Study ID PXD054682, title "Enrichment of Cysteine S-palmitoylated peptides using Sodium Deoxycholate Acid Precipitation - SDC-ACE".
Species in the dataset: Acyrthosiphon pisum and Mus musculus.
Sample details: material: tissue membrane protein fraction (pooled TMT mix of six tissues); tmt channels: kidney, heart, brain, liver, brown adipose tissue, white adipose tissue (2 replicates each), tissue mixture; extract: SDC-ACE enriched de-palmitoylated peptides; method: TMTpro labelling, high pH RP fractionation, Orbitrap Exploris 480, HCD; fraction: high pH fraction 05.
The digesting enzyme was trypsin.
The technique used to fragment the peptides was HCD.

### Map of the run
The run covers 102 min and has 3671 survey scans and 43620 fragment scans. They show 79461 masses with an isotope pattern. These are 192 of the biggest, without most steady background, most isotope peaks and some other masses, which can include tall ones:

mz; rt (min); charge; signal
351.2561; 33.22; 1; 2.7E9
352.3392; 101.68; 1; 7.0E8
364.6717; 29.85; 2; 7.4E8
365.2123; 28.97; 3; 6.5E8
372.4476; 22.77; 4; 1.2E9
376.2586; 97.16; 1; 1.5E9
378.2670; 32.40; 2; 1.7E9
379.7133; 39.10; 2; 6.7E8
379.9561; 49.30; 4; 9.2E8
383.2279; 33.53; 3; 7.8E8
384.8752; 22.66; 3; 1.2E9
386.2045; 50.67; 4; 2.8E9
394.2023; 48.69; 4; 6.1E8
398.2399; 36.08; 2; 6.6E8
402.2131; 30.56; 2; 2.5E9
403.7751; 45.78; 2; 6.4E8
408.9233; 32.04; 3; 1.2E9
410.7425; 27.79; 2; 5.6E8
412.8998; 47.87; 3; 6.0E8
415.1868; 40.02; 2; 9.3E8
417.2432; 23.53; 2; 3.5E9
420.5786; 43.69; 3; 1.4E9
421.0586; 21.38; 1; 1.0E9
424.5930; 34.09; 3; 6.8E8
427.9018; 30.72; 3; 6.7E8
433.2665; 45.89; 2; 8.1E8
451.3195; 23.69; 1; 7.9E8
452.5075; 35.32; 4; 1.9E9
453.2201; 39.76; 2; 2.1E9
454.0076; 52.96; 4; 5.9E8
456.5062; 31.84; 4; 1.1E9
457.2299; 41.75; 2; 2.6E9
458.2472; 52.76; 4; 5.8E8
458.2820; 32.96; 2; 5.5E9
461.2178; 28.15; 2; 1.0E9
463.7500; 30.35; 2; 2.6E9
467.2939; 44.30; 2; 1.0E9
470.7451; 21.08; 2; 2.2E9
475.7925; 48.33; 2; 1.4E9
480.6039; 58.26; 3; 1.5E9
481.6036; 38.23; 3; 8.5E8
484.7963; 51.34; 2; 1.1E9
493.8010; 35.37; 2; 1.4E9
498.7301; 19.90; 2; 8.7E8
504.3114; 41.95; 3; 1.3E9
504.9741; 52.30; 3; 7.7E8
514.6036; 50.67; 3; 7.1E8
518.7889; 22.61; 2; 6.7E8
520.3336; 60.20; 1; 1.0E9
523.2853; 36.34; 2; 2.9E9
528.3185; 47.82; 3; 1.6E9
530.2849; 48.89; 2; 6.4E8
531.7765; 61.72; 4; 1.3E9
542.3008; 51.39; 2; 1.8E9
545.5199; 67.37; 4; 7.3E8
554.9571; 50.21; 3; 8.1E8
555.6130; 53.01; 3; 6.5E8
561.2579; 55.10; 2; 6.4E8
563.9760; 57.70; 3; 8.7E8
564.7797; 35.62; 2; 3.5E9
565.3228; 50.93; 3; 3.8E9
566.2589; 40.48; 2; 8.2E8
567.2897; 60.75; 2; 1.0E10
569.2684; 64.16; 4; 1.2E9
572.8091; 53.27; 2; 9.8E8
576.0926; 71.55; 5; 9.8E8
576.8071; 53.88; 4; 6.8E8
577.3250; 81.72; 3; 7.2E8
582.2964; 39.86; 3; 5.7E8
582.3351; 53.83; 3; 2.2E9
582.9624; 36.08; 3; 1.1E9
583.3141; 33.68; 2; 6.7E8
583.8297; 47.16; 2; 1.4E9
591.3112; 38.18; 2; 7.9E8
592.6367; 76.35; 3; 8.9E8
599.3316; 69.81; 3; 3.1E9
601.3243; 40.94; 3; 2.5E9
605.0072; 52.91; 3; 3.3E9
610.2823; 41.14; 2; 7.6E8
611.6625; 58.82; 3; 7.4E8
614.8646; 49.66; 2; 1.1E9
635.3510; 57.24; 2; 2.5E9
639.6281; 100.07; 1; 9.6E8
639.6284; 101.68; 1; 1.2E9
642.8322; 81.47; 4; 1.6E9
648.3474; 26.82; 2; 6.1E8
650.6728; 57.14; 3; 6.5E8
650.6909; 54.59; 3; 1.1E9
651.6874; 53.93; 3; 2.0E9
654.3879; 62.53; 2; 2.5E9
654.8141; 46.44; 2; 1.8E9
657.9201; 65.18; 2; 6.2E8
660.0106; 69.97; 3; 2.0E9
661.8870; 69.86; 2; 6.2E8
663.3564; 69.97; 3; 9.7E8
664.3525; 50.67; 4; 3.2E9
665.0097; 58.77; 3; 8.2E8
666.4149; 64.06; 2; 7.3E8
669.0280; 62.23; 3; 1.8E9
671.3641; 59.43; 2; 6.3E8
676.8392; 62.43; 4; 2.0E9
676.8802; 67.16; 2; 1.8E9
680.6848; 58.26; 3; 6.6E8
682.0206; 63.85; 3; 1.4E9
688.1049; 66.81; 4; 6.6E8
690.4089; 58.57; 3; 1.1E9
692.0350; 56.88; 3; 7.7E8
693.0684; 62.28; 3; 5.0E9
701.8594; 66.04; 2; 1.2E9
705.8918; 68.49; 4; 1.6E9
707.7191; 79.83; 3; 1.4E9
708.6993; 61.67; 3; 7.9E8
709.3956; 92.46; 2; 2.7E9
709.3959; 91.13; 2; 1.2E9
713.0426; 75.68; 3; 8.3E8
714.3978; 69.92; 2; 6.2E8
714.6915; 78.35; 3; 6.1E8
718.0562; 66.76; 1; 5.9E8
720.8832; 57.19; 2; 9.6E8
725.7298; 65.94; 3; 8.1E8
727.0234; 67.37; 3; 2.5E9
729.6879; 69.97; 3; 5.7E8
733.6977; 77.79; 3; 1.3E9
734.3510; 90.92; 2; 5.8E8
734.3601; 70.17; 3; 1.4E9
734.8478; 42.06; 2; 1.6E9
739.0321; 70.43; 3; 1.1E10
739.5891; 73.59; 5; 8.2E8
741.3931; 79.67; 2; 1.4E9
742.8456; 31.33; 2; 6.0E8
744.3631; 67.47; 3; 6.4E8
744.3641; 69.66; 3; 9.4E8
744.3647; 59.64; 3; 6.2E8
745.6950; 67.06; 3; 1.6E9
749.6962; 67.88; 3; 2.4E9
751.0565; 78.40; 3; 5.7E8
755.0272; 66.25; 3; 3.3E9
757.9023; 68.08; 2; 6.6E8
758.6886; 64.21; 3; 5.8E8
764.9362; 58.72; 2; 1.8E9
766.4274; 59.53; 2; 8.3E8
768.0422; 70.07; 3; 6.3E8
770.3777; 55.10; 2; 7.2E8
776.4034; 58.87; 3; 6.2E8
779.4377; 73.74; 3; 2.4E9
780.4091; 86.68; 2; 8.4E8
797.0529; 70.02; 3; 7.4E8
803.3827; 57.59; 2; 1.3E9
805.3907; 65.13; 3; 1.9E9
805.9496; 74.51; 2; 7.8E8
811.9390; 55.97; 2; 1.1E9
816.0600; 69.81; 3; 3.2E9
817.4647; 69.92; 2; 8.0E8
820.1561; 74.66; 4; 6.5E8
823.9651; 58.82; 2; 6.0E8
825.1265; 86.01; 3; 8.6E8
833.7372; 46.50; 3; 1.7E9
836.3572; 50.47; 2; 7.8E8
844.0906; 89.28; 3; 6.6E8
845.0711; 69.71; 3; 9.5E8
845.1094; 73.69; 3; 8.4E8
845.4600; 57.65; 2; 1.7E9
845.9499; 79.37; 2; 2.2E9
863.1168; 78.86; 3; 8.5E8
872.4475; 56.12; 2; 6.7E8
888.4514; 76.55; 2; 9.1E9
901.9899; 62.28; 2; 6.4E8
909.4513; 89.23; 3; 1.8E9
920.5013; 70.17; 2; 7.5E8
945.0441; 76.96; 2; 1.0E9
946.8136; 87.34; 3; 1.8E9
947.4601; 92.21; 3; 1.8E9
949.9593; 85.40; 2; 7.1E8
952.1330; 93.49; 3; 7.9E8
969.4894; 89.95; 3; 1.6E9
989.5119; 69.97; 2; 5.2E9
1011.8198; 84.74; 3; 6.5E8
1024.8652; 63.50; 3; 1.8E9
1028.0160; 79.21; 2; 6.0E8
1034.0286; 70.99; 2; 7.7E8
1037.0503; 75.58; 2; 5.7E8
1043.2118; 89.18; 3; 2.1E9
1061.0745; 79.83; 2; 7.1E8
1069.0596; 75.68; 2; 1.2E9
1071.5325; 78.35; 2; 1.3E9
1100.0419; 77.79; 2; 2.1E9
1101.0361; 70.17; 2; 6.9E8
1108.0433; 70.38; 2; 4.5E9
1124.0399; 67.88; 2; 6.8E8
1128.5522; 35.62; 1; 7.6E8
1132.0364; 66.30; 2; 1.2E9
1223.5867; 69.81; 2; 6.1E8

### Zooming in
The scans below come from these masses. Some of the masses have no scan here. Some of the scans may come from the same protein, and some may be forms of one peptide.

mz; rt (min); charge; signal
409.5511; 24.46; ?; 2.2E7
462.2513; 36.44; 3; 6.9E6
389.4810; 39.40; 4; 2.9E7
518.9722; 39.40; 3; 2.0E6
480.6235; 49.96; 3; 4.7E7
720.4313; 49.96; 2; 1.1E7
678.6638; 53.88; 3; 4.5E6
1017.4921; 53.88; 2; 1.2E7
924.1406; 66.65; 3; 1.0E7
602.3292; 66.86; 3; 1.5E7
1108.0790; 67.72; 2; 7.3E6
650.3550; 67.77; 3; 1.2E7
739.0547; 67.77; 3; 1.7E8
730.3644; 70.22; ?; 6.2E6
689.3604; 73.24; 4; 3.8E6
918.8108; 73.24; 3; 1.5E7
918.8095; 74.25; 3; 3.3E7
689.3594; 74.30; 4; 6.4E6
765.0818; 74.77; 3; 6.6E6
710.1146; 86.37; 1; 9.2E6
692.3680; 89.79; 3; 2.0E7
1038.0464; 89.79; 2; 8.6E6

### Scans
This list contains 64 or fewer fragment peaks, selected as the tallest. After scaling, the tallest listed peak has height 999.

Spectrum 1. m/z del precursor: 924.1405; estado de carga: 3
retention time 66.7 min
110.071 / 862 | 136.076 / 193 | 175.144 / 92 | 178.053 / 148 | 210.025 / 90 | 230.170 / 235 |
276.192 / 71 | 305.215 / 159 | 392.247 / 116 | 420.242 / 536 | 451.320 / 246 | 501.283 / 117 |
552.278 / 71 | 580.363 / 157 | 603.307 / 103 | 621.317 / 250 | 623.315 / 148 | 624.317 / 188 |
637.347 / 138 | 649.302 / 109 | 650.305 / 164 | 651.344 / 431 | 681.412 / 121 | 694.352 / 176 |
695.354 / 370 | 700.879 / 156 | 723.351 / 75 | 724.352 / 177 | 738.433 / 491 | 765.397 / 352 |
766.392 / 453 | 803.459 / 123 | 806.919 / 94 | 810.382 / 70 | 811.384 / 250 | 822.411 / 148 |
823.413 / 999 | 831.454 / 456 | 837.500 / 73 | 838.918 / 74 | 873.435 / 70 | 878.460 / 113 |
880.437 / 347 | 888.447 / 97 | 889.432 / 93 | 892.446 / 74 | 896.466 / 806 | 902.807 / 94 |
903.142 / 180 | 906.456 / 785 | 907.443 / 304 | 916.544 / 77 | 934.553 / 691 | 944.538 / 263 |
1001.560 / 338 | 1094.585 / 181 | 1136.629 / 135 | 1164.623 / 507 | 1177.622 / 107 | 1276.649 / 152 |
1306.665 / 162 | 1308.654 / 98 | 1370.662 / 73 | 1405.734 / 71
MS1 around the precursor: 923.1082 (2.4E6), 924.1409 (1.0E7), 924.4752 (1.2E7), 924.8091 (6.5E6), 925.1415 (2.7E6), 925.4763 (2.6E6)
Sequence: (+304.21)-N(+0.98)GGSPIIGYHVEM(+15.99)C(+57.02)PVGTEK(+304.21)
Chance of being right: 0.99
Other contenders: n/a
From: Titin (Ttn, A2ASS6)
Peak annotations: 451.320 -> y(1); 580.363 -> y(2); 681.412 -> y(3); 738.433 -> y(4); 837.500 -> y(5); 934.553 -> y(6); 1094.585 -> y(7); 1370.662 -> y(9); 420.242 -> b(1); 621.317 -> b(4); 831.454 -> b(6); 944.538 -> b(7); 1001.560 -> b(8); 1164.623 -> b(9); 651.344 -> b(10)++; 700.879 -> b(11)++; 765.397 -> b(12)++; 838.918 -> b(13)++; 916.544 -> y(6)-H2O; 1177.622 -> y(8)-CH4SO; 1306.665 -> y(9)-CH4SO; 1405.734 -> y(10)-CH4SO; 603.307 -> b(4)-H2O; 392.247 -> a(1); 803.459 -> a(6); 1136.629 -> a(9); 902.807 -> prec-CH4SO+++; 110.071 -> imm H; 136.076 -> imm Y; 305.215 -> whole tag; 903.142 -> prec-CH4SO+++ 13C

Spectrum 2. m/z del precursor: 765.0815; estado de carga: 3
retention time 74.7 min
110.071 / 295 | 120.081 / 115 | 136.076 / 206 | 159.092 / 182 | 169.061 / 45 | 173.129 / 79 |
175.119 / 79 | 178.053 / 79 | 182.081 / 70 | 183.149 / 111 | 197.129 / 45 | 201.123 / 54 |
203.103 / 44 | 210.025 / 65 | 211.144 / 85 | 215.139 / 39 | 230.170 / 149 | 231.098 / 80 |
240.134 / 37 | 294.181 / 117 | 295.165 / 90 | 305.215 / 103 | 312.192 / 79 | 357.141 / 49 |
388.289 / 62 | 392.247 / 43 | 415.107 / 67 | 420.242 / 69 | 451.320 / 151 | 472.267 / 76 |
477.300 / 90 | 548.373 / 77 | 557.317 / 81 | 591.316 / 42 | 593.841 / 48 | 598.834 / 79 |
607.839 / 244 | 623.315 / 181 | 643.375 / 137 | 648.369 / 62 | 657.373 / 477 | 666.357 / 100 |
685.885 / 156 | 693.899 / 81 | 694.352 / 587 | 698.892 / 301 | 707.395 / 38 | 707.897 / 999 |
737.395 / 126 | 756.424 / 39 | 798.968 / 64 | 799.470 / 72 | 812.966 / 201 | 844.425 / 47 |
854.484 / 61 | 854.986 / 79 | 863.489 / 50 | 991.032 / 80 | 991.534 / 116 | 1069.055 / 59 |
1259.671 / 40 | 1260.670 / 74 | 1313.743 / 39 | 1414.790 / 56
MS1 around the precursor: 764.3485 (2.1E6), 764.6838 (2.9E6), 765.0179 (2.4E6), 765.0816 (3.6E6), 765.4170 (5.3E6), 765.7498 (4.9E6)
Sequence: (+304.21)-DTK(+304.21)C(+57.02)TVTPLTEGSLY
Chance of being right: 0.99
Other contenders: n/a
From: Titin (Ttn, A2ASS6)
Peak annotations: 182.081 -> y(1); 295.165 -> y(2); 420.242 -> b(1); 477.300 -> b(3)++; 557.317 -> b(4)++; 607.839 -> b(5)++; 1313.743 -> b(6); 657.373 -> b(6)++; 1414.790 -> b(7); 707.897 -> b(7)++; 756.424 -> b(8)++; 812.966 -> b(9)++; 863.489 -> b(10)++; 598.834 -> b(5)-H2O++; 648.369 -> b(6)-H2O++; 698.892 -> b(7)-H2O++; 854.484 -> b(10)-H2O++; 991.032 -> b(13)-H2O++; 991.534 -> b(13)-NH3++; 392.247 -> a(1); 173.129 -> internal TV-CO; 183.149 -> internal PL-CO; 197.129 -> internal LT-H2O; 201.123 -> internal TV; 203.103 -> internal TE-CO; 211.144 -> internal PL; 215.139 -> internal LT; 231.098 -> internal TE; 294.181 -> internal TPL-H2O; 312.192 -> internal TPL; 136.076 -> imm Y; 305.215 -> whole tag; 854.986 -> b(10)-H2O++ 13C

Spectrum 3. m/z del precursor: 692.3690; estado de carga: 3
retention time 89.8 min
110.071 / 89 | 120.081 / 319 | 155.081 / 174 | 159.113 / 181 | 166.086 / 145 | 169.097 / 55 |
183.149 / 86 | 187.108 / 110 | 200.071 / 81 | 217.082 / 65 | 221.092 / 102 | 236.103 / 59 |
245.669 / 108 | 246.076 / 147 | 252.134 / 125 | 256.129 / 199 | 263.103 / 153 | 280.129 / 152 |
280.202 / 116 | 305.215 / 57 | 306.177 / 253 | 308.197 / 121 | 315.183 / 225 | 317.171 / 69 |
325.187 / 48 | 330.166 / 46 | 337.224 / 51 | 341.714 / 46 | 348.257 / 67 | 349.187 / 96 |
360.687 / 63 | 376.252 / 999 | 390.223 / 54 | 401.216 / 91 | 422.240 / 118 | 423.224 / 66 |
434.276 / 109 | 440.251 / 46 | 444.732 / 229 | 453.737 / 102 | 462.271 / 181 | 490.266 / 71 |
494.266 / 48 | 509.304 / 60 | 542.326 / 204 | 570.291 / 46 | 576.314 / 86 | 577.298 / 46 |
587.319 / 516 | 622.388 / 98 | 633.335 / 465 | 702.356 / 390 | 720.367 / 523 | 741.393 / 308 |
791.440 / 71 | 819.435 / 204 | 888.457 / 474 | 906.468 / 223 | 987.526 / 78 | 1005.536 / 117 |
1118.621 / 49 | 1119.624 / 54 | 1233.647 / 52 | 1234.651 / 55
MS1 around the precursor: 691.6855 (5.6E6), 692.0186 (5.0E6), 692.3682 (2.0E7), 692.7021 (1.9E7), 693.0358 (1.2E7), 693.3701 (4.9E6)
Sequence: (+304.21)-APC(+57.02)SVSVLDTPGPPINF
Chance of being right: 0.99
Other contenders: n/a
From: Titin (Ttn, A2ASS6)
Peak annotations: 166.086 -> y(1); 280.129 -> y(2); 490.266 -> y(4); 587.319 -> y(5); 741.393 -> y(7); 376.252 -> b(1); 633.335 -> b(3); 720.367 -> b(4); 819.435 -> b(5); 906.468 -> b(6); 1005.536 -> b(7); 1118.621 -> b(8); 1233.647 -> b(9); 263.103 -> y(2)-NH3; 570.291 -> y(5)-NH3; 702.356 -> b(4)-H2O; 888.457 -> b(6)-H2O; 987.526 -> b(7)-H2O; 348.257 -> a(1); 791.440 -> a(5); 155.081 -> internal PG; 159.113 -> internal SV-CO; 169.097 -> internal SV-H2O; 187.108 -> internal SV; 217.082 -> internal DT; 252.134 -> internal PGP; 256.129 -> internal TPG; 308.197 -> internal PPI; 325.187 -> internal PIN; 330.166 -> internal LDT; 349.187 -> internal PGPP; 422.240 -> internal PPIN; 462.271 -> internal PGPPI; 576.314 -> internal PGPPIN; 120.081 -> imm F; 305.215 -> whole tag; 1119.624 -> b(8) 13C; 1234.651 -> b(9) 13C

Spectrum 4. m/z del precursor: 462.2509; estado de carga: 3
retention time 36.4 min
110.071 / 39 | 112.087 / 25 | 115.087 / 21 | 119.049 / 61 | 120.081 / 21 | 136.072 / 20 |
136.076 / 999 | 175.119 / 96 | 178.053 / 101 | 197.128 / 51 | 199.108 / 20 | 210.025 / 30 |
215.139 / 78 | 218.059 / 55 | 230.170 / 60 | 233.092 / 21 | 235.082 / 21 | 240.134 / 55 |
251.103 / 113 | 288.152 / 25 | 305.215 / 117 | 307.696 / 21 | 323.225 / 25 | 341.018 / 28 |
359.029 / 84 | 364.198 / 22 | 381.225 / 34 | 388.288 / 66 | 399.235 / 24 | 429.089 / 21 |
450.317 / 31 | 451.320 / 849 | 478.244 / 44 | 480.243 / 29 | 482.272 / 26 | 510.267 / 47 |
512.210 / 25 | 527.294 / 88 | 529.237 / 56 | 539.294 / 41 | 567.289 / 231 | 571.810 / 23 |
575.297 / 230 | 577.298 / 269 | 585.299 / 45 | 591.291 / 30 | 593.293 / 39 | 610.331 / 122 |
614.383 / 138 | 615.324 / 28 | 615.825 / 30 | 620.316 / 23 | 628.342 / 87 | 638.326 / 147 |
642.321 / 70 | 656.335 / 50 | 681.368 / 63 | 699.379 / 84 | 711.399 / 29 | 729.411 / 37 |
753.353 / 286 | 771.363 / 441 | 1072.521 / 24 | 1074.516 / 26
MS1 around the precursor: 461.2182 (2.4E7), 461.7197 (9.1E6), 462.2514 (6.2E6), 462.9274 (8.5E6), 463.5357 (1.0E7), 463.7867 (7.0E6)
Sequence: EIREGADYK(+304.21)
Chance of being right: 0.99
Other contenders: n/a
From: Titin (Ttn, A2ASS6)
Peak annotations: 451.320 -> y(1); 614.383 -> y(2); 307.696 -> y(2)++; 729.411 -> y(3); 571.810 -> y(7)++; 399.235 -> b(3); 585.299 -> b(5); 656.335 -> b(6); 771.363 -> b(7); 711.399 -> y(3)-H2O; 381.225 -> b(3)-H2O; 510.267 -> b(4)-H2O; 567.289 -> b(5)-H2O; 638.326 -> b(6)-H2O; 753.353 -> b(7)-H2O; 215.139 -> a(2); 628.342 -> a(6); 112.087 -> imm R-NH3; 136.076 -> imm Y; 305.215 -> whole tag

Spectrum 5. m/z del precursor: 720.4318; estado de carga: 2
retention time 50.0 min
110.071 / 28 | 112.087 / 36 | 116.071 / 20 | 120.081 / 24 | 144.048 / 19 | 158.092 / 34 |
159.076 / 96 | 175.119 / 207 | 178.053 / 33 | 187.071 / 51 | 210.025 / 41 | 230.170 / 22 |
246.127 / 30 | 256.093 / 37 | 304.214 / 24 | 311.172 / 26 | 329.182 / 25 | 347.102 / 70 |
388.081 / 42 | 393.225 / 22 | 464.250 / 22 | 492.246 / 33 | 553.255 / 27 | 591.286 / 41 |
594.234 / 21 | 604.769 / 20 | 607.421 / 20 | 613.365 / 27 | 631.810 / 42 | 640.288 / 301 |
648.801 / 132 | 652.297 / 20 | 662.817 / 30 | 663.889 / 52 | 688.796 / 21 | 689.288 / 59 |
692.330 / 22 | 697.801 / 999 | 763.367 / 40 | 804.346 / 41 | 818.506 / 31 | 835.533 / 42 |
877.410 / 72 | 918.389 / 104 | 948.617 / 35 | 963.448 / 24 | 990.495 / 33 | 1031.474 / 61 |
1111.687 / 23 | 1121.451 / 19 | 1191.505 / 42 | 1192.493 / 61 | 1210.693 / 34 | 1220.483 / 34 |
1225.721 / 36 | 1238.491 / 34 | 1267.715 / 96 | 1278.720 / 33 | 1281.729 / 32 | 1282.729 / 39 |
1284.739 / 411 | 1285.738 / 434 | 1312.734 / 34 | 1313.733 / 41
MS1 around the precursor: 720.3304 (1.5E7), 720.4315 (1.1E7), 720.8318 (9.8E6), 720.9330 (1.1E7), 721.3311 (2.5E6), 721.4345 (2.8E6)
Sequence: ITNYIVEK(+304.21)R
Chance of being right: 0.90
Other contenders: n/a
From: Titin (Ttn, A2ASS6)
Peak annotations: 175.119 -> y(1); 607.421 -> y(2); 835.533 -> y(4); 948.617 -> y(5); 1111.687 -> y(6); 1225.721 -> y(7); 613.365 -> y(7)++; 663.889 -> y(8)++; 329.182 -> b(3); 492.246 -> b(4); 158.092 -> y(1)-NH3; 818.506 -> y(4)-NH3; 311.172 -> b(3)-H2O; 464.250 -> a(4); 112.087 -> imm R-NH3

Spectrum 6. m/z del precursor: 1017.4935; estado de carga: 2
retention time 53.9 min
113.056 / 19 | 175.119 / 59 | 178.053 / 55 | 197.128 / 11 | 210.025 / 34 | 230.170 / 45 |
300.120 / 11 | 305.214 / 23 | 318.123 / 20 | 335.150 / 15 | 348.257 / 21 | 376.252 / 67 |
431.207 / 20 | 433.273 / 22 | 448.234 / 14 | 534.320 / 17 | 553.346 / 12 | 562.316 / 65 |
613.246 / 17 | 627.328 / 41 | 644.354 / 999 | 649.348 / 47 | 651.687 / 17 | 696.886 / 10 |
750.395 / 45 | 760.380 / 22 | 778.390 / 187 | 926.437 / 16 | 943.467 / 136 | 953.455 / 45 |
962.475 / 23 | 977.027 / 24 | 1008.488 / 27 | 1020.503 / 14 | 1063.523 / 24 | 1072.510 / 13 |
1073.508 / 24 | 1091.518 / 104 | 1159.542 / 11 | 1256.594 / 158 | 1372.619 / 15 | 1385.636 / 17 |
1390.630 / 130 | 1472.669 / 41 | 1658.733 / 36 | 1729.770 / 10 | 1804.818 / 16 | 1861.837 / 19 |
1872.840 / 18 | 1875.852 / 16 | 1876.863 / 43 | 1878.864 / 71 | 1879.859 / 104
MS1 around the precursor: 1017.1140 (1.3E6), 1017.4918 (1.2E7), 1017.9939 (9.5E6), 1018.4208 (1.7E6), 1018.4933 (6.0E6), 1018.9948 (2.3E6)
Sequence: (+304.21)-AGESEPSEPSDPVLC(+57.02)R
Chance of being right: 0.99
Other contenders: n/a
From: Titin (Ttn, A2ASS6)
Peak annotations: 175.119 -> y(1); 335.150 -> y(2); 448.234 -> y(3); 644.354 -> y(5); 943.467 -> y(8); 1072.510 -> y(9); 1159.542 -> y(10); 1256.594 -> y(11); 1385.636 -> y(12); 1472.669 -> y(13); 1658.733 -> y(15); 376.252 -> b(1); 433.273 -> b(2); 562.316 -> b(3); 649.348 -> b(4); 778.390 -> b(5); 962.475 -> b(7); 1091.518 -> b(8); 1390.630 -> b(11); 318.123 -> y(2)-NH3; 431.207 -> y(3)-NH3; 627.328 -> y(5)-NH3; 926.437 -> y(8)-NH3; 760.380 -> b(5)-H2O; 1073.508 -> b(8)-H2O; 1372.619 -> b(11)-H2O; 348.257 -> a(1); 534.320 -> a(3); 750.395 -> a(5); 1063.523 -> a(8); 1008.488 -> prec-H2O++; 197.128 -> internal PV; 300.120 -> internal PSD; 613.246 -> internal PSEPSD; 305.214 -> whole tag

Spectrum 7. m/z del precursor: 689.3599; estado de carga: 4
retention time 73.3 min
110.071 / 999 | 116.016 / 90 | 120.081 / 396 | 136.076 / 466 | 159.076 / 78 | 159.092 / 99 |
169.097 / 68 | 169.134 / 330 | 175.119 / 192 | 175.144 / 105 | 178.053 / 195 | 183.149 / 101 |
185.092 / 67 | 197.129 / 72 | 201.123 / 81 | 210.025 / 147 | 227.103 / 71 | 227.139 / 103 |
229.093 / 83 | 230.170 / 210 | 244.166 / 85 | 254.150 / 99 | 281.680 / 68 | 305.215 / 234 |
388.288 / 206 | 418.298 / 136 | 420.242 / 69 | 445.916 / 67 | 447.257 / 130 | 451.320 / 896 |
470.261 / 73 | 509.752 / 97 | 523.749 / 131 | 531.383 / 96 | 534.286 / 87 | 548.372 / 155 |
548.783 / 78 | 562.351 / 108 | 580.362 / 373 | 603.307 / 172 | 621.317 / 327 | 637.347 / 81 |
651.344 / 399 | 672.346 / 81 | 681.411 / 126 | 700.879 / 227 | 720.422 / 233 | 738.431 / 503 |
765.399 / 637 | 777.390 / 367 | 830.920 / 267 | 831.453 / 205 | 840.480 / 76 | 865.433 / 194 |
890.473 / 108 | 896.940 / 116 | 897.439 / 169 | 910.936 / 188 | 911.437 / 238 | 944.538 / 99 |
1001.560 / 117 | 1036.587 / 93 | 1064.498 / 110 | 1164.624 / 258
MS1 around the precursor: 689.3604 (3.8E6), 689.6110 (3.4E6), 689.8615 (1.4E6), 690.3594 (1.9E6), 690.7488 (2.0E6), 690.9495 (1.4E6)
Against scan 1, this peptide measures about 15.99 Da lighter. The peaks in common include scan 1's b(9), b(10)++, b(11)++, b(12)++, y(1), y(2), y(3) and y(4). Shifted by that mass, divided by the ion's charge: that scan's b(13)++ to 830.920.
Sequence: (+304.21)-N(+0.98)GGSPIIGYHVEMC(+57.02)PVGTEK(+304.21)
Chance of being right: 0.99
Other contenders: n/a
From: Titin (Ttn, A2ASS6)
Peak annotations: 451.320 -> y(1); 580.362 -> y(2); 681.411 -> y(3); 738.431 -> y(4); 420.242 -> b(1); 534.286 -> b(3); 621.317 -> b(4); 831.453 -> b(6); 944.538 -> b(7); 1001.560 -> b(8); 1164.624 -> b(9); 651.344 -> b(10)++; 700.879 -> b(11)++; 765.399 -> b(12)++; 830.920 -> b(13)++; 910.936 -> b(14)++; 562.351 -> y(2)-H2O; 281.680 -> y(2)-H2O++; 720.422 -> y(4)-H2O; 896.940 -> y(13)-H2O++; 603.307 -> b(4)-H2O; 159.076 -> internal GT; 169.134 -> internal PV-CO; 185.092 -> internal SP; 197.129 -> internal PV; 254.150 -> internal PVG; 447.257 -> internal IIGY; 110.071 -> imm H; 136.076 -> imm Y; 305.215 -> whole tag; 897.439 -> y(13)-H2O++ 13C; 911.437 -> b(14)++ 13C

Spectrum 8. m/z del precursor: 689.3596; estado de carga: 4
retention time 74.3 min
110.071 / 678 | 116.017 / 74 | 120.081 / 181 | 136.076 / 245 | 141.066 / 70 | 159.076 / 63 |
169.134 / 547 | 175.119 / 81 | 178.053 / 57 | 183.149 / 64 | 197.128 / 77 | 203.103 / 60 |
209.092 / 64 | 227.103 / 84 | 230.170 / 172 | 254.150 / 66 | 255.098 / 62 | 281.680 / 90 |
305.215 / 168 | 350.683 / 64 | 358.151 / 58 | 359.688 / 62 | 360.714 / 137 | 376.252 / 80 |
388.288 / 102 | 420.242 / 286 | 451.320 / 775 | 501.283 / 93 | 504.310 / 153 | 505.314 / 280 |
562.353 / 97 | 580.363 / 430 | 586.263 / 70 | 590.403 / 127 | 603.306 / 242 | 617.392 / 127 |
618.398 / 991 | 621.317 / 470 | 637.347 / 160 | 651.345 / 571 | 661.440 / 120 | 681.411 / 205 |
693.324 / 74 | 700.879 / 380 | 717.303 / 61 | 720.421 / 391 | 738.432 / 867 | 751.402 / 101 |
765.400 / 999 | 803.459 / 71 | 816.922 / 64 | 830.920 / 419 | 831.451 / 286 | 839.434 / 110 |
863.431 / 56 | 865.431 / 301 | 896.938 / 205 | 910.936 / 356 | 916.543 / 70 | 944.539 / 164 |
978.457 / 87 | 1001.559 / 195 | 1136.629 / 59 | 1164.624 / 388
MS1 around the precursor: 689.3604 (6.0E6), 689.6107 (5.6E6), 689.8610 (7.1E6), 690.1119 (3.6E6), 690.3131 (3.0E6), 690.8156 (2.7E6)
The same precursor as scan 7. The peaks in common include that scan's b(11)++, b(12)++, b(13)++, b(14)++, y(1), y(2), y(3) and y(4).
Sequence: (+304.21)-N(+0.98)GGSPIIGYHVEMC(+57.02)PVGTEK(+304.21)
Chance of being right: 0.99
Other contenders: n/a
From: Titin (Ttn, A2ASS6)
Peak annotations: 451.320 -> y(1); 580.363 -> y(2); 681.411 -> y(3); 738.432 -> y(4); 420.242 -> b(1); 621.317 -> b(4); 831.451 -> b(6); 944.539 -> b(7); 1001.559 -> b(8); 1164.624 -> b(9); 651.345 -> b(10)++; 700.879 -> b(11)++; 765.400 -> b(12)++; 830.920 -> b(13)++; 910.936 -> b(14)++; 562.353 -> y(2)-H2O; 281.680 -> y(2)-H2O++; 720.421 -> y(4)-H2O; 360.714 -> y(4)-H2O++; 916.543 -> y(6)-H2O; 896.938 -> y(13)-H2O++; 603.306 -> b(4)-H2O; 803.459 -> a(6); 1136.629 -> a(9); 141.066 -> internal GT-H2O; 159.076 -> internal GT; 169.134 -> internal PV-CO; 197.128 -> internal PV; 254.150 -> internal PVG; 358.151 -> internal GYH; 110.071 -> imm H; 136.076 -> imm Y; 305.215 -> whole tag

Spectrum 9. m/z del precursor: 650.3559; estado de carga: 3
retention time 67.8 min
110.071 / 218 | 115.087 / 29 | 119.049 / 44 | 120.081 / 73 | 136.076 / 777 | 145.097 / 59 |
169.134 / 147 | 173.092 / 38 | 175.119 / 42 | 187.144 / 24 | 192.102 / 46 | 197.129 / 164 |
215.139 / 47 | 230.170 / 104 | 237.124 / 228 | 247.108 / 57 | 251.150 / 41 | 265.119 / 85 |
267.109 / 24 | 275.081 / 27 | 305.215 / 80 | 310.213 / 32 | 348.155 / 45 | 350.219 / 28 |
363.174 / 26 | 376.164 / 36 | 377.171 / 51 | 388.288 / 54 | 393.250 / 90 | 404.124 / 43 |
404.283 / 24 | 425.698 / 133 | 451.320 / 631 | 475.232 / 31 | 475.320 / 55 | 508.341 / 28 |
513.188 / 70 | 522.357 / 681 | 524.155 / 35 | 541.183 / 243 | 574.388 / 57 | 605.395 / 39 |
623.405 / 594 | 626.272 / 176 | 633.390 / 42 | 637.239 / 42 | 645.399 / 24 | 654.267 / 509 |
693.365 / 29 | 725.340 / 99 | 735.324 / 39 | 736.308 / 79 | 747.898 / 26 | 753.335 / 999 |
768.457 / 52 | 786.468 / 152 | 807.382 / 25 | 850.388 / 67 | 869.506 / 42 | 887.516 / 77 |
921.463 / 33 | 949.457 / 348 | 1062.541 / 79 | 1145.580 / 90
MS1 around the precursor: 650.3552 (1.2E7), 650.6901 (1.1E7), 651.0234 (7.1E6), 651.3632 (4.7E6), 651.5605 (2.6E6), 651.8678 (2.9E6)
Sequence: C(+57.02)NEHLVPVLTYTAK(+304.21)
Chance of being right: 0.99
Other contenders: n/a
From: Titin (Ttn, A2ASS6)
Peak annotations: 451.320 -> y(1); 522.357 -> y(2); 623.405 -> y(3); 786.468 -> y(4); 887.516 -> y(5); 275.081 -> b(2); 404.124 -> b(3); 541.183 -> b(4); 654.267 -> b(5); 753.335 -> b(6); 377.171 -> b(6)++; 850.388 -> b(7); 425.698 -> b(7)++; 949.457 -> b(8); 475.232 -> b(8)++; 1062.541 -> b(9); 605.395 -> y(3)-H2O; 768.457 -> y(4)-H2O; 869.506 -> y(5)-H2O; 524.155 -> b(4)-NH3; 637.239 -> b(5)-NH3; 735.324 -> b(6)-H2O; 736.308 -> b(6)-NH3; 1145.580 -> b(10)-H2O; 513.188 -> a(4); 626.272 -> a(5); 725.340 -> a(6); 921.463 -> a(8); 145.097 -> internal TA-CO; 169.134 -> internal VP-CO; 173.092 -> internal TA; 187.144 -> internal LT-CO; 197.129 -> internal VP; 215.139 -> internal LT; 237.124 -> internal TY-CO; 247.108 -> internal TY-H2O; 251.150 -> internal HL; 265.119 -> internal TY; 267.109 -> internal EH; 310.213 -> internal LVP; 350.219 -> internal HLV; 110.071 -> imm H; 136.076 -> imm Y; 305.215 -> whole tag

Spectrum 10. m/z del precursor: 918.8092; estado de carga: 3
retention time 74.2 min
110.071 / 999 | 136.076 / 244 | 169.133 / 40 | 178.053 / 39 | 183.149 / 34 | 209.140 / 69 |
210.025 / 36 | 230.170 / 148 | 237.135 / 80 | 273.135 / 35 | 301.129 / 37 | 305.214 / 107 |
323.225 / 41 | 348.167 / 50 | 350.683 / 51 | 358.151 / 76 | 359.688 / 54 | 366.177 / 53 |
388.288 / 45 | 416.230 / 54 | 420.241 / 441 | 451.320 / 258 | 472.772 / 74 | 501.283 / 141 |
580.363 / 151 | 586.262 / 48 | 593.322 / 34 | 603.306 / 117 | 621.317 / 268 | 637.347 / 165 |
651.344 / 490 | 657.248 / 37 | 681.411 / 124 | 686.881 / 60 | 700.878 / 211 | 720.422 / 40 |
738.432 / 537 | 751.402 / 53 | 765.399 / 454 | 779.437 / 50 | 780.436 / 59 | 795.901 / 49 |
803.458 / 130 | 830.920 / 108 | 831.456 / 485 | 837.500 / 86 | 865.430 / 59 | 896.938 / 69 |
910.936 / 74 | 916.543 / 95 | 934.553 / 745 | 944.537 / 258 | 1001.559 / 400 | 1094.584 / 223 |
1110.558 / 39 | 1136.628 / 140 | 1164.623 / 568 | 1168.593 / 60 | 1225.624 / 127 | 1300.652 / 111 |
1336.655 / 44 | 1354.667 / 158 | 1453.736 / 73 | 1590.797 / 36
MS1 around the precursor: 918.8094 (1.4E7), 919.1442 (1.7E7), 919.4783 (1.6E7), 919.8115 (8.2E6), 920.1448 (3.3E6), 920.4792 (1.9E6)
The same neutral mass as scan 8, at another charge and at about the same time. Shared peaks include that scan's b(11)++, b(12)++, b(13)++, b(14)++, y(1), y(2), y(3) and y(4).
Sequence: (+304.21)-N(+0.98)GGSPIIGYHVEMC(+57.02)PVGTEK(+304.21)
Chance of being right: 0.99
Other contenders: n/a
From: Titin (Ttn, A2ASS6)
Peak annotations: 451.320 -> y(1); 580.363 -> y(2); 681.411 -> y(3); 738.432 -> y(4); 837.500 -> y(5); 934.553 -> y(6); 1094.584 -> y(7); 1225.624 -> y(8); 1354.667 -> y(9); 1453.736 -> y(10); 1590.797 -> y(11); 795.901 -> y(11)++; 420.241 -> b(1); 621.317 -> b(4); 831.456 -> b(6); 944.537 -> b(7); 1001.559 -> b(8); 1164.623 -> b(9); 651.344 -> b(10)++; 700.878 -> b(11)++; 765.399 -> b(12)++; 830.920 -> b(13)++; 910.936 -> b(14)++; 720.422 -> y(4)-H2O; 916.543 -> y(6)-H2O; 1336.655 -> y(9)-H2O; 896.938 -> y(13)-H2O++; 603.306 -> b(4)-H2O; 593.322 -> a(4); 803.458 -> a(6); 1136.628 -> a(9); 209.140 -> internal HV-CO; 237.135 -> internal HV; 273.135 -> internal YH-CO; 301.129 -> internal YH; 348.167 -> internal HVE-H2O; 358.151 -> internal GYH; 366.177 -> internal HVE; 110.071 -> imm H; 136.076 -> imm Y; 305.214 -> whole tag

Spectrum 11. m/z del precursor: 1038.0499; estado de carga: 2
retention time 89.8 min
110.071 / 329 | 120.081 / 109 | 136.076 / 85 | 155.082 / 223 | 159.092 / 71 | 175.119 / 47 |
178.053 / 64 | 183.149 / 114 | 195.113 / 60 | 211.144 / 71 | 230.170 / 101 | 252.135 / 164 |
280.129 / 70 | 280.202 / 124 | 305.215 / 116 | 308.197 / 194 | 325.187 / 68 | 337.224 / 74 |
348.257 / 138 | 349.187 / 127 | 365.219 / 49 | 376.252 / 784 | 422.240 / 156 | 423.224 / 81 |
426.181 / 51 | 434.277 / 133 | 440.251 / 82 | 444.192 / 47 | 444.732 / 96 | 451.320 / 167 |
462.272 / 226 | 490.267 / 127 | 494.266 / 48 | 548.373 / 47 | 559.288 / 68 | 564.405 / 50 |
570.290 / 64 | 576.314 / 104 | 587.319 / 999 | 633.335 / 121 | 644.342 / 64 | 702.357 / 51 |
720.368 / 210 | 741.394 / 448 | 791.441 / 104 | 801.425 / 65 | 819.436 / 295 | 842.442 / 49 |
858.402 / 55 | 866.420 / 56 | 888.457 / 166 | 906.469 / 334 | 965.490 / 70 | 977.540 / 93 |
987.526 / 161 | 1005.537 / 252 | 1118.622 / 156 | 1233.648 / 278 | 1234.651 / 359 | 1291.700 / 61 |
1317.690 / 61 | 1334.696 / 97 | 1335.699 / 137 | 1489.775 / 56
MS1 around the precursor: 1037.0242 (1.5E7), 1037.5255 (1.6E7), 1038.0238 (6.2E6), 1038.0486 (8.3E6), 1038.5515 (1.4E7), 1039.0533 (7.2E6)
Same neutral mass as scan 3, in a different charge state and at about the same time. Shared peaks include that scan's b(6), b(7), b(8), b(9), y(2), y(4), y(5) and y(7).
Sequence: (+304.21)-APC(+57.02)SVSVLDTPGPPINF
Chance of being right: 0.99
Other contenders: n/a
From: Titin (Ttn, A2ASS6)
Peak annotations: 280.129 -> y(2); 490.267 -> y(4); 587.319 -> y(5); 644.342 -> y(6); 741.394 -> y(7); 842.442 -> y(8); 376.252 -> b(1); 633.335 -> b(3); 720.368 -> b(4); 819.436 -> b(5); 906.469 -> b(6); 1005.537 -> b(7); 1118.622 -> b(8); 1233.648 -> b(9); 1334.696 -> b(10); 570.290 -> y(5)-NH3; 702.357 -> b(4)-H2O; 801.425 -> b(5)-H2O; 888.457 -> b(6)-H2O; 987.526 -> b(7)-H2O; 348.257 -> a(1); 791.441 -> a(5); 977.540 -> a(7); 155.082 -> internal PG; 183.149 -> internal PI-CO; 195.113 -> internal PP; 211.144 -> internal PI; 252.135 -> internal PGP; 308.197 -> internal PPI; 325.187 -> internal PIN; 349.187 -> internal PGPP; 365.219 -> internal GPPI; 422.240 -> internal PPIN; 444.192 -> internal PC(+57.02)SV; 462.272 -> internal PGPPI; 576.314 -> internal PGPPIN; 120.081 -> imm F; 305.215 -> whole tag; 1234.651 -> b(9) 13C; 1335.699 -> b(10) 13C

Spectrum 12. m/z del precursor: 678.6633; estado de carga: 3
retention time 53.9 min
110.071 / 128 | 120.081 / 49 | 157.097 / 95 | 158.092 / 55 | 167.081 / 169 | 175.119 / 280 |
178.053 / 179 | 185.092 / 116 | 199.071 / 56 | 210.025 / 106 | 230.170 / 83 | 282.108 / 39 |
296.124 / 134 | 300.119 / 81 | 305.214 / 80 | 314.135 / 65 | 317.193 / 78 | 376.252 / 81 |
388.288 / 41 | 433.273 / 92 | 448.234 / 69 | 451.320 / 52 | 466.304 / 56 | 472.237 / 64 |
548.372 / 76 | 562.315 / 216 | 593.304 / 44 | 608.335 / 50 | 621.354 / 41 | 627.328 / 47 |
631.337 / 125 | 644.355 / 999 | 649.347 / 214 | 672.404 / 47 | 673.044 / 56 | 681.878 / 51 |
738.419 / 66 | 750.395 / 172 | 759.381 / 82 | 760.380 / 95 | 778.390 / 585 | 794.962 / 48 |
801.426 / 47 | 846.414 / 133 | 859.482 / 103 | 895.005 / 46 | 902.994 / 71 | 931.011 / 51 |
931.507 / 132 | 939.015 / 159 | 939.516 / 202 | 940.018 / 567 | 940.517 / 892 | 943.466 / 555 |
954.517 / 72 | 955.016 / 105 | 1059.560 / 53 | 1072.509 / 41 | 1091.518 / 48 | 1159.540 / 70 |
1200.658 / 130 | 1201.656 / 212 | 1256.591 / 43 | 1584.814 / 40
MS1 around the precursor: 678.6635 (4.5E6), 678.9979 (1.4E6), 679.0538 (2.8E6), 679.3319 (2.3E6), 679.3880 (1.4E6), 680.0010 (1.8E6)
Same neutral mass as scan 6, at another charge and at about the same time. The peaks in common include scan 6's b(8), y(1), y(3), y(5), y(8), y(9), y(10) and y(11).
Sequence: (+304.21)-AGESEPSEPSDPVLC(+57.02)R
Chance of being right: 0.99
Other contenders: n/a
From: Titin (Ttn, A2ASS6)
Peak annotations: 175.119 -> y(1); 448.234 -> y(3); 644.355 -> y(5); 759.381 -> y(6); 846.414 -> y(7); 943.466 -> y(8); 472.237 -> y(8)++; 1072.509 -> y(9); 1159.540 -> y(10); 1256.591 -> y(11); 376.252 -> b(1); 433.273 -> b(2); 562.315 -> b(3); 649.347 -> b(4); 778.390 -> b(5); 1091.518 -> b(8); 158.092 -> y(1)-NH3; 627.328 -> y(5)-NH3; 631.337 -> b(4)-H2O; 760.380 -> b(5)-H2O; 621.354 -> a(4); 750.395 -> a(5); 157.097 -> internal PS-CO; 167.081 -> internal PS-H2O; 185.092 -> internal PS; 282.108 -> internal PSD-H2O; 296.124 -> internal SEP-H2O; 300.119 -> internal PSD; 314.135 -> internal SEP; 305.214 -> whole tag

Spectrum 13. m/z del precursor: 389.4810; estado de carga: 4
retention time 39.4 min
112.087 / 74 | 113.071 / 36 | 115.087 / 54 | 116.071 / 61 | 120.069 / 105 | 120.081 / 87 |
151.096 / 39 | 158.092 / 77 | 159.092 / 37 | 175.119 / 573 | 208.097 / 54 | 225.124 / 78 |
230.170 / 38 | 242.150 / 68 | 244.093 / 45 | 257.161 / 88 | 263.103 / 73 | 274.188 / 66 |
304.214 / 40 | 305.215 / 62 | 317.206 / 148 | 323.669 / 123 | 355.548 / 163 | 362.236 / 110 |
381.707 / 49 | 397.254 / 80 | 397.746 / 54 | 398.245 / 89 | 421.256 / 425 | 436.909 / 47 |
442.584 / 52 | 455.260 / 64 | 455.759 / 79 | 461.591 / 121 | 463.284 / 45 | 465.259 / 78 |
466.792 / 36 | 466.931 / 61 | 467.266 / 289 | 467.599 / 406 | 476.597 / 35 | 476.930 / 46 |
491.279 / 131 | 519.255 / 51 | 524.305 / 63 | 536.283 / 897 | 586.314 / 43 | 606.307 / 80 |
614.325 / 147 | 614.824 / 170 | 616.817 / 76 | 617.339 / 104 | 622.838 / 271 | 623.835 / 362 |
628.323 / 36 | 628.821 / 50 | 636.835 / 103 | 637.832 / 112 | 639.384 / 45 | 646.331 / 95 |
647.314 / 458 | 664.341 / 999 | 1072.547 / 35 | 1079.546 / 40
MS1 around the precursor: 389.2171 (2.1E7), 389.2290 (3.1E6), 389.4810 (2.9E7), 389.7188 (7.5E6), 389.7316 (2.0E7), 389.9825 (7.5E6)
Sequence: (+304.21)-GEDRWK(+304.21)R
Chance of being right: 0.95
Other contenders: n/a
From: Titin (Ttn, A2ASS6)
Peak annotations: 175.119 -> y(1); 304.214 -> y(2)++; 397.254 -> y(3)++; 317.206 -> y(4)+++; 355.548 -> y(5)+++; 362.236 -> b(1); 491.279 -> b(2); 606.307 -> b(3); 381.707 -> b(4)++; 158.092 -> y(1)-NH3; 466.792 -> y(4)-NH3++; 524.305 -> y(5)-NH3++; 463.284 -> a(2); 112.087 -> imm R-NH3; 159.092 -> imm W; 305.215 -> whole tag

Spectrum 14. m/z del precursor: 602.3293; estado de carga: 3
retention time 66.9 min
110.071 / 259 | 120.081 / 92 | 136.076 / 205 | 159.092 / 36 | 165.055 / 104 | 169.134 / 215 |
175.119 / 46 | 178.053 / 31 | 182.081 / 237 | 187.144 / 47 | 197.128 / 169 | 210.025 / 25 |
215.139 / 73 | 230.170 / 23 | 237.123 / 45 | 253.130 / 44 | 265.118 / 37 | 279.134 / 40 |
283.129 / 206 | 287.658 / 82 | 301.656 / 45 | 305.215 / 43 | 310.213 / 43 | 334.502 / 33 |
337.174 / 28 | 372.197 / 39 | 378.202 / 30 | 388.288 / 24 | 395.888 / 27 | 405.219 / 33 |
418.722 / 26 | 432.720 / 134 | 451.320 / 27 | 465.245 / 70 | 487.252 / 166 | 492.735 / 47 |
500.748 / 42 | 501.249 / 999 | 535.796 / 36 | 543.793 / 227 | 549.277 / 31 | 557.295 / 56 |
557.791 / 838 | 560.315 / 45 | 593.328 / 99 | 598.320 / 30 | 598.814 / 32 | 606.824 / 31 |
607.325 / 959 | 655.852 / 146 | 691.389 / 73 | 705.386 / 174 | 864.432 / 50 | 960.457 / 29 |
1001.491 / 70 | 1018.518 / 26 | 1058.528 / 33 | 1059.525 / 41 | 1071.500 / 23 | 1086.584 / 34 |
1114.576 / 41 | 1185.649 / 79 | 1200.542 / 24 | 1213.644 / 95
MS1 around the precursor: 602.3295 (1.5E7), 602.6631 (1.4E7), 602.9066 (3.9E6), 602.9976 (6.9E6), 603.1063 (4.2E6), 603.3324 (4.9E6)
Sequence: (+304.21)-RC(+57.02)NEHLVPVLTY
Chance of being right: 0.99
Other contenders: n/a
From: Titin (Ttn, A2ASS6)
Peak annotations: 182.081 -> y(1); 283.129 -> y(2); 535.796 -> y(9)++; 864.432 -> b(4); 432.720 -> b(4)++; 1001.491 -> b(5); 501.249 -> b(5)++; 1114.576 -> b(6); 557.791 -> b(6)++; 1213.644 -> b(7); 607.325 -> b(7)++; 655.852 -> b(8)++; 705.386 -> b(9)++; 265.118 -> y(2)-H2O; 378.202 -> y(3)-H2O; 492.735 -> b(5)-NH3++; 549.277 -> b(6)-NH3++; 598.320 -> b(7)-H2O++; 598.814 -> b(7)-NH3++; 1086.584 -> a(6); 1185.649 -> a(7); 169.134 -> internal VP-CO; 187.144 -> internal LT-CO; 197.128 -> internal VP; 215.139 -> internal LT; 310.213 -> internal LVP; 110.071 -> imm H; 136.076 -> imm Y; 305.215 -> whole tag

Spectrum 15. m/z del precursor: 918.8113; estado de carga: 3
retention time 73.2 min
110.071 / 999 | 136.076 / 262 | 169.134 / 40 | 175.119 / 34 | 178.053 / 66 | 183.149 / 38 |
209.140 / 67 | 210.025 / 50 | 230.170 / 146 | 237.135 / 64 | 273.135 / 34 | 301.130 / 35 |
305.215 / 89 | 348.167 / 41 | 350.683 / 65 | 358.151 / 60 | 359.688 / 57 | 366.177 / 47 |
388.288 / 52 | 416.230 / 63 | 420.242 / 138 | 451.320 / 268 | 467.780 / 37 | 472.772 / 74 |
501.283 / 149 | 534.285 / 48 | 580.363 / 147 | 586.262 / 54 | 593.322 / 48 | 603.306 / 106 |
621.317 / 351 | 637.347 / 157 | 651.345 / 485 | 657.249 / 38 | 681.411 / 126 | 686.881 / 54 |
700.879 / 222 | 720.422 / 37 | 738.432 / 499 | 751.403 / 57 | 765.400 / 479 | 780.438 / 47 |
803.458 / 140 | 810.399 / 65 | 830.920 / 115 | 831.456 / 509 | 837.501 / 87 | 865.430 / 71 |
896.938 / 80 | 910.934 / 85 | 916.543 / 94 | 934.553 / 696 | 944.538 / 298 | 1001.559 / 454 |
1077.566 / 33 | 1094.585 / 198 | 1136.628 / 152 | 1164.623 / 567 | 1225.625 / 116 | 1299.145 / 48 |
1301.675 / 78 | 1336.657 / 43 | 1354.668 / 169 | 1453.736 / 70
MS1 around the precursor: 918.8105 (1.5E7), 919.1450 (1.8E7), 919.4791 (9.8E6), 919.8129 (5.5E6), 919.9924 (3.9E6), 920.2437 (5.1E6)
Same neutral mass as scan 7, at another charge and at about the same time. Recurring here: that scan's b(11)++, b(12)++, b(13)++, b(14)++, y(1), y(2), y(3) and y(4).
Sequence: (+304.21)-N(+0.98)GGSPIIGYHVEMC(+57.02)PVGTEK(+304.21)
Chance of being right: 0.99
Other contenders: n/a
From: Titin (Ttn, A2ASS6)
Peak annotations: 451.320 -> y(1); 580.363 -> y(2); 681.411 -> y(3); 738.432 -> y(4); 837.501 -> y(5); 934.553 -> y(6); 467.780 -> y(6)++; 1094.585 -> y(7); 1225.625 -> y(8); 1354.668 -> y(9); 1453.736 -> y(10); 420.242 -> b(1); 534.285 -> b(3); 621.317 -> b(4); 831.456 -> b(6); 944.538 -> b(7); 1001.559 -> b(8); 1164.623 -> b(9); 1301.675 -> b(10); 651.345 -> b(10)++; 700.879 -> b(11)++; 765.400 -> b(12)++; 830.920 -> b(13)++; 910.934 -> b(14)++; 720.422 -> y(4)-H2O; 916.543 -> y(6)-H2O; 1077.566 -> y(7)-NH3; 1336.657 -> y(9)-H2O; 896.938 -> y(13)-H2O++; 603.306 -> b(4)-H2O; 593.322 -> a(4); 803.458 -> a(6); 1136.628 -> a(9); 209.140 -> internal HV-CO; 237.135 -> internal HV; 273.135 -> internal YH-CO; 301.130 -> internal YH; 348.167 -> internal HVE-H2O; 358.151 -> internal GYH; 366.177 -> internal HVE; 110.071 -> imm H; 136.076 -> imm Y; 305.215 -> whole tag

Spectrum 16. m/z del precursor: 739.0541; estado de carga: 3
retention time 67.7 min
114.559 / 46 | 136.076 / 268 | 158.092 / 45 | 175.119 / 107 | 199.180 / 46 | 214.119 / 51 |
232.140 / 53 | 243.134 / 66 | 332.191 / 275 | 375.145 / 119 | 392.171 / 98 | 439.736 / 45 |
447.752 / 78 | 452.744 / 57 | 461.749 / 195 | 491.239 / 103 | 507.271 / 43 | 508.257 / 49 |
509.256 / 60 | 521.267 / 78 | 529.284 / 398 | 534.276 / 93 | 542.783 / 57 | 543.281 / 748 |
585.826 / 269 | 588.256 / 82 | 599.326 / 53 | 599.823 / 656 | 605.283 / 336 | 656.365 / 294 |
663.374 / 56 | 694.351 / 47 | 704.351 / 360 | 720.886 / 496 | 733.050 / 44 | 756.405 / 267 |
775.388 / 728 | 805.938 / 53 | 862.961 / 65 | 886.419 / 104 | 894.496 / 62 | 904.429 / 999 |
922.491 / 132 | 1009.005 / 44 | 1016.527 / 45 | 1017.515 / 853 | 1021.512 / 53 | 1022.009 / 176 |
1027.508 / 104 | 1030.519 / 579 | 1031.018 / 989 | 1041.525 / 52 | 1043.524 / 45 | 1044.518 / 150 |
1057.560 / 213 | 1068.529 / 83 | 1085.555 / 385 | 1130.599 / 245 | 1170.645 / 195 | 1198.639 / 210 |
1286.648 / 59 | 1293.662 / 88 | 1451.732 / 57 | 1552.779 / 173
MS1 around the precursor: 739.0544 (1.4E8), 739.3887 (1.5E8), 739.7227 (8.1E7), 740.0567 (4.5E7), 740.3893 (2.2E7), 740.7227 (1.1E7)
Sequence: (+304.21)-RSDTGTYIIEAVNVC(+57.02)GR
Chance of being right: 0.99
Other contenders: n/a
From: Titin (Ttn, A2ASS6)
Peak annotations: 175.119 -> y(1); 232.140 -> y(2); 392.171 -> y(3); 491.239 -> y(4); 605.283 -> y(5); 704.351 -> y(6); 775.388 -> y(7); 904.429 -> y(8); 1017.515 -> y(9); 509.256 -> y(9)++; 1130.599 -> y(10); 1293.662 -> y(11); 1451.732 -> y(13); 1552.779 -> y(14); 663.374 -> b(3); 332.191 -> b(3)++; 922.491 -> b(6); 461.749 -> b(6)++; 1085.555 -> b(7); 543.281 -> b(7)++; 1198.639 -> b(8); 599.823 -> b(8)++; 656.365 -> b(9)++; 720.886 -> b(10)++; 756.405 -> b(11)++; 805.938 -> b(12)++; 862.961 -> b(13)++; 158.092 -> y(1)-NH3; 375.145 -> y(3)-NH3; 588.256 -> y(5)-NH3; 886.419 -> y(8)-H2O; 452.744 -> b(6)-H2O++; 1068.529 -> b(7)-NH3; 534.276 -> b(7)-H2O++; 894.496 -> a(6); 1057.560 -> a(7); 1170.645 -> a(8); 733.050 -> prec-H2O+++; 214.119 -> internal VN; 243.134 -> internal IE; 136.076 -> imm Y

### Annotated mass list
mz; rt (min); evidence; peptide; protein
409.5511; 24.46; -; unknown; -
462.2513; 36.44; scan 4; EIREGADYK(+304.21); Ttn
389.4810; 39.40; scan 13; (+304.21)-GEDRWK(+304.21)R; Ttn
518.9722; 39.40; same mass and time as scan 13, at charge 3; (+304.21)-GEDRWK(+304.21)R; Ttn
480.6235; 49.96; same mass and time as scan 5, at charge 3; ITNYIVEK(+304.21)R; Ttn
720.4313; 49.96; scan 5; ITNYIVEK(+304.21)R; Ttn
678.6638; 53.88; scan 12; (+304.21)-AGESEPSEPSDPVLC(+57.02)R; Ttn
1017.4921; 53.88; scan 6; (+304.21)-AGESEPSEPSDPVLC(+57.02)R; Ttn
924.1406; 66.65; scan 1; (+304.21)-N(+0.98)GGSPIIGYHVEM(+15.99)C(+57.02)PVGTEK(+304.21); Ttn
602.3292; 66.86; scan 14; (+304.21)-RC(+57.02)NEHLVPVLTY; Ttn
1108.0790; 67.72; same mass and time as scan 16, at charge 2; (+304.21)-RSDTGTYIIEAVNVC(+57.02)GR; Ttn
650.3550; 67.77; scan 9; C(+57.02)NEHLVPVLTYTAK(+304.21); Ttn
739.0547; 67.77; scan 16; (+304.21)-RSDTGTYIIEAVNVC(+57.02)GR; Ttn
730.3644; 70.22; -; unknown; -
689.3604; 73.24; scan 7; (+304.21)-N(+0.98)GGSPIIGYHVEMC(+57.02)PVGTEK(+304.21); Ttn
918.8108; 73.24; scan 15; (+304.21)-N(+0.98)GGSPIIGYHVEMC(+57.02)PVGTEK(+304.21); Ttn
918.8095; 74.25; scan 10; (+304.21)-N(+0.98)GGSPIIGYHVEMC(+57.02)PVGTEK(+304.21); Ttn
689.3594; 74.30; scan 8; (+304.21)-N(+0.98)GGSPIIGYHVEMC(+57.02)PVGTEK(+304.21); Ttn
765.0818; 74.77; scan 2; (+304.21)-DTK(+304.21)C(+57.02)TVTPLTEGSLY; Ttn
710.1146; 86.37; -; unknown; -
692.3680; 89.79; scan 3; (+304.21)-APC(+57.02)SVSVLDTPGPPINF; Ttn
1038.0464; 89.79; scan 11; (+304.21)-APC(+57.02)SVSVLDTPGPPINF; Ttn

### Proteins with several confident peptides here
- Scans 1, 2, 3, 4, 5, 6, 7, 8, 9, 10, 11, 12, 13, 14, 15 and 16: 10 peptides of Titin (Ttn, A2ASS6). These scans cover residues 15544-15560, 15852-15867, 15904-15912, 15928-15942, 16100-16119, 16411-16431, 16581-16597 and 16854-16862 of its 35213 residues.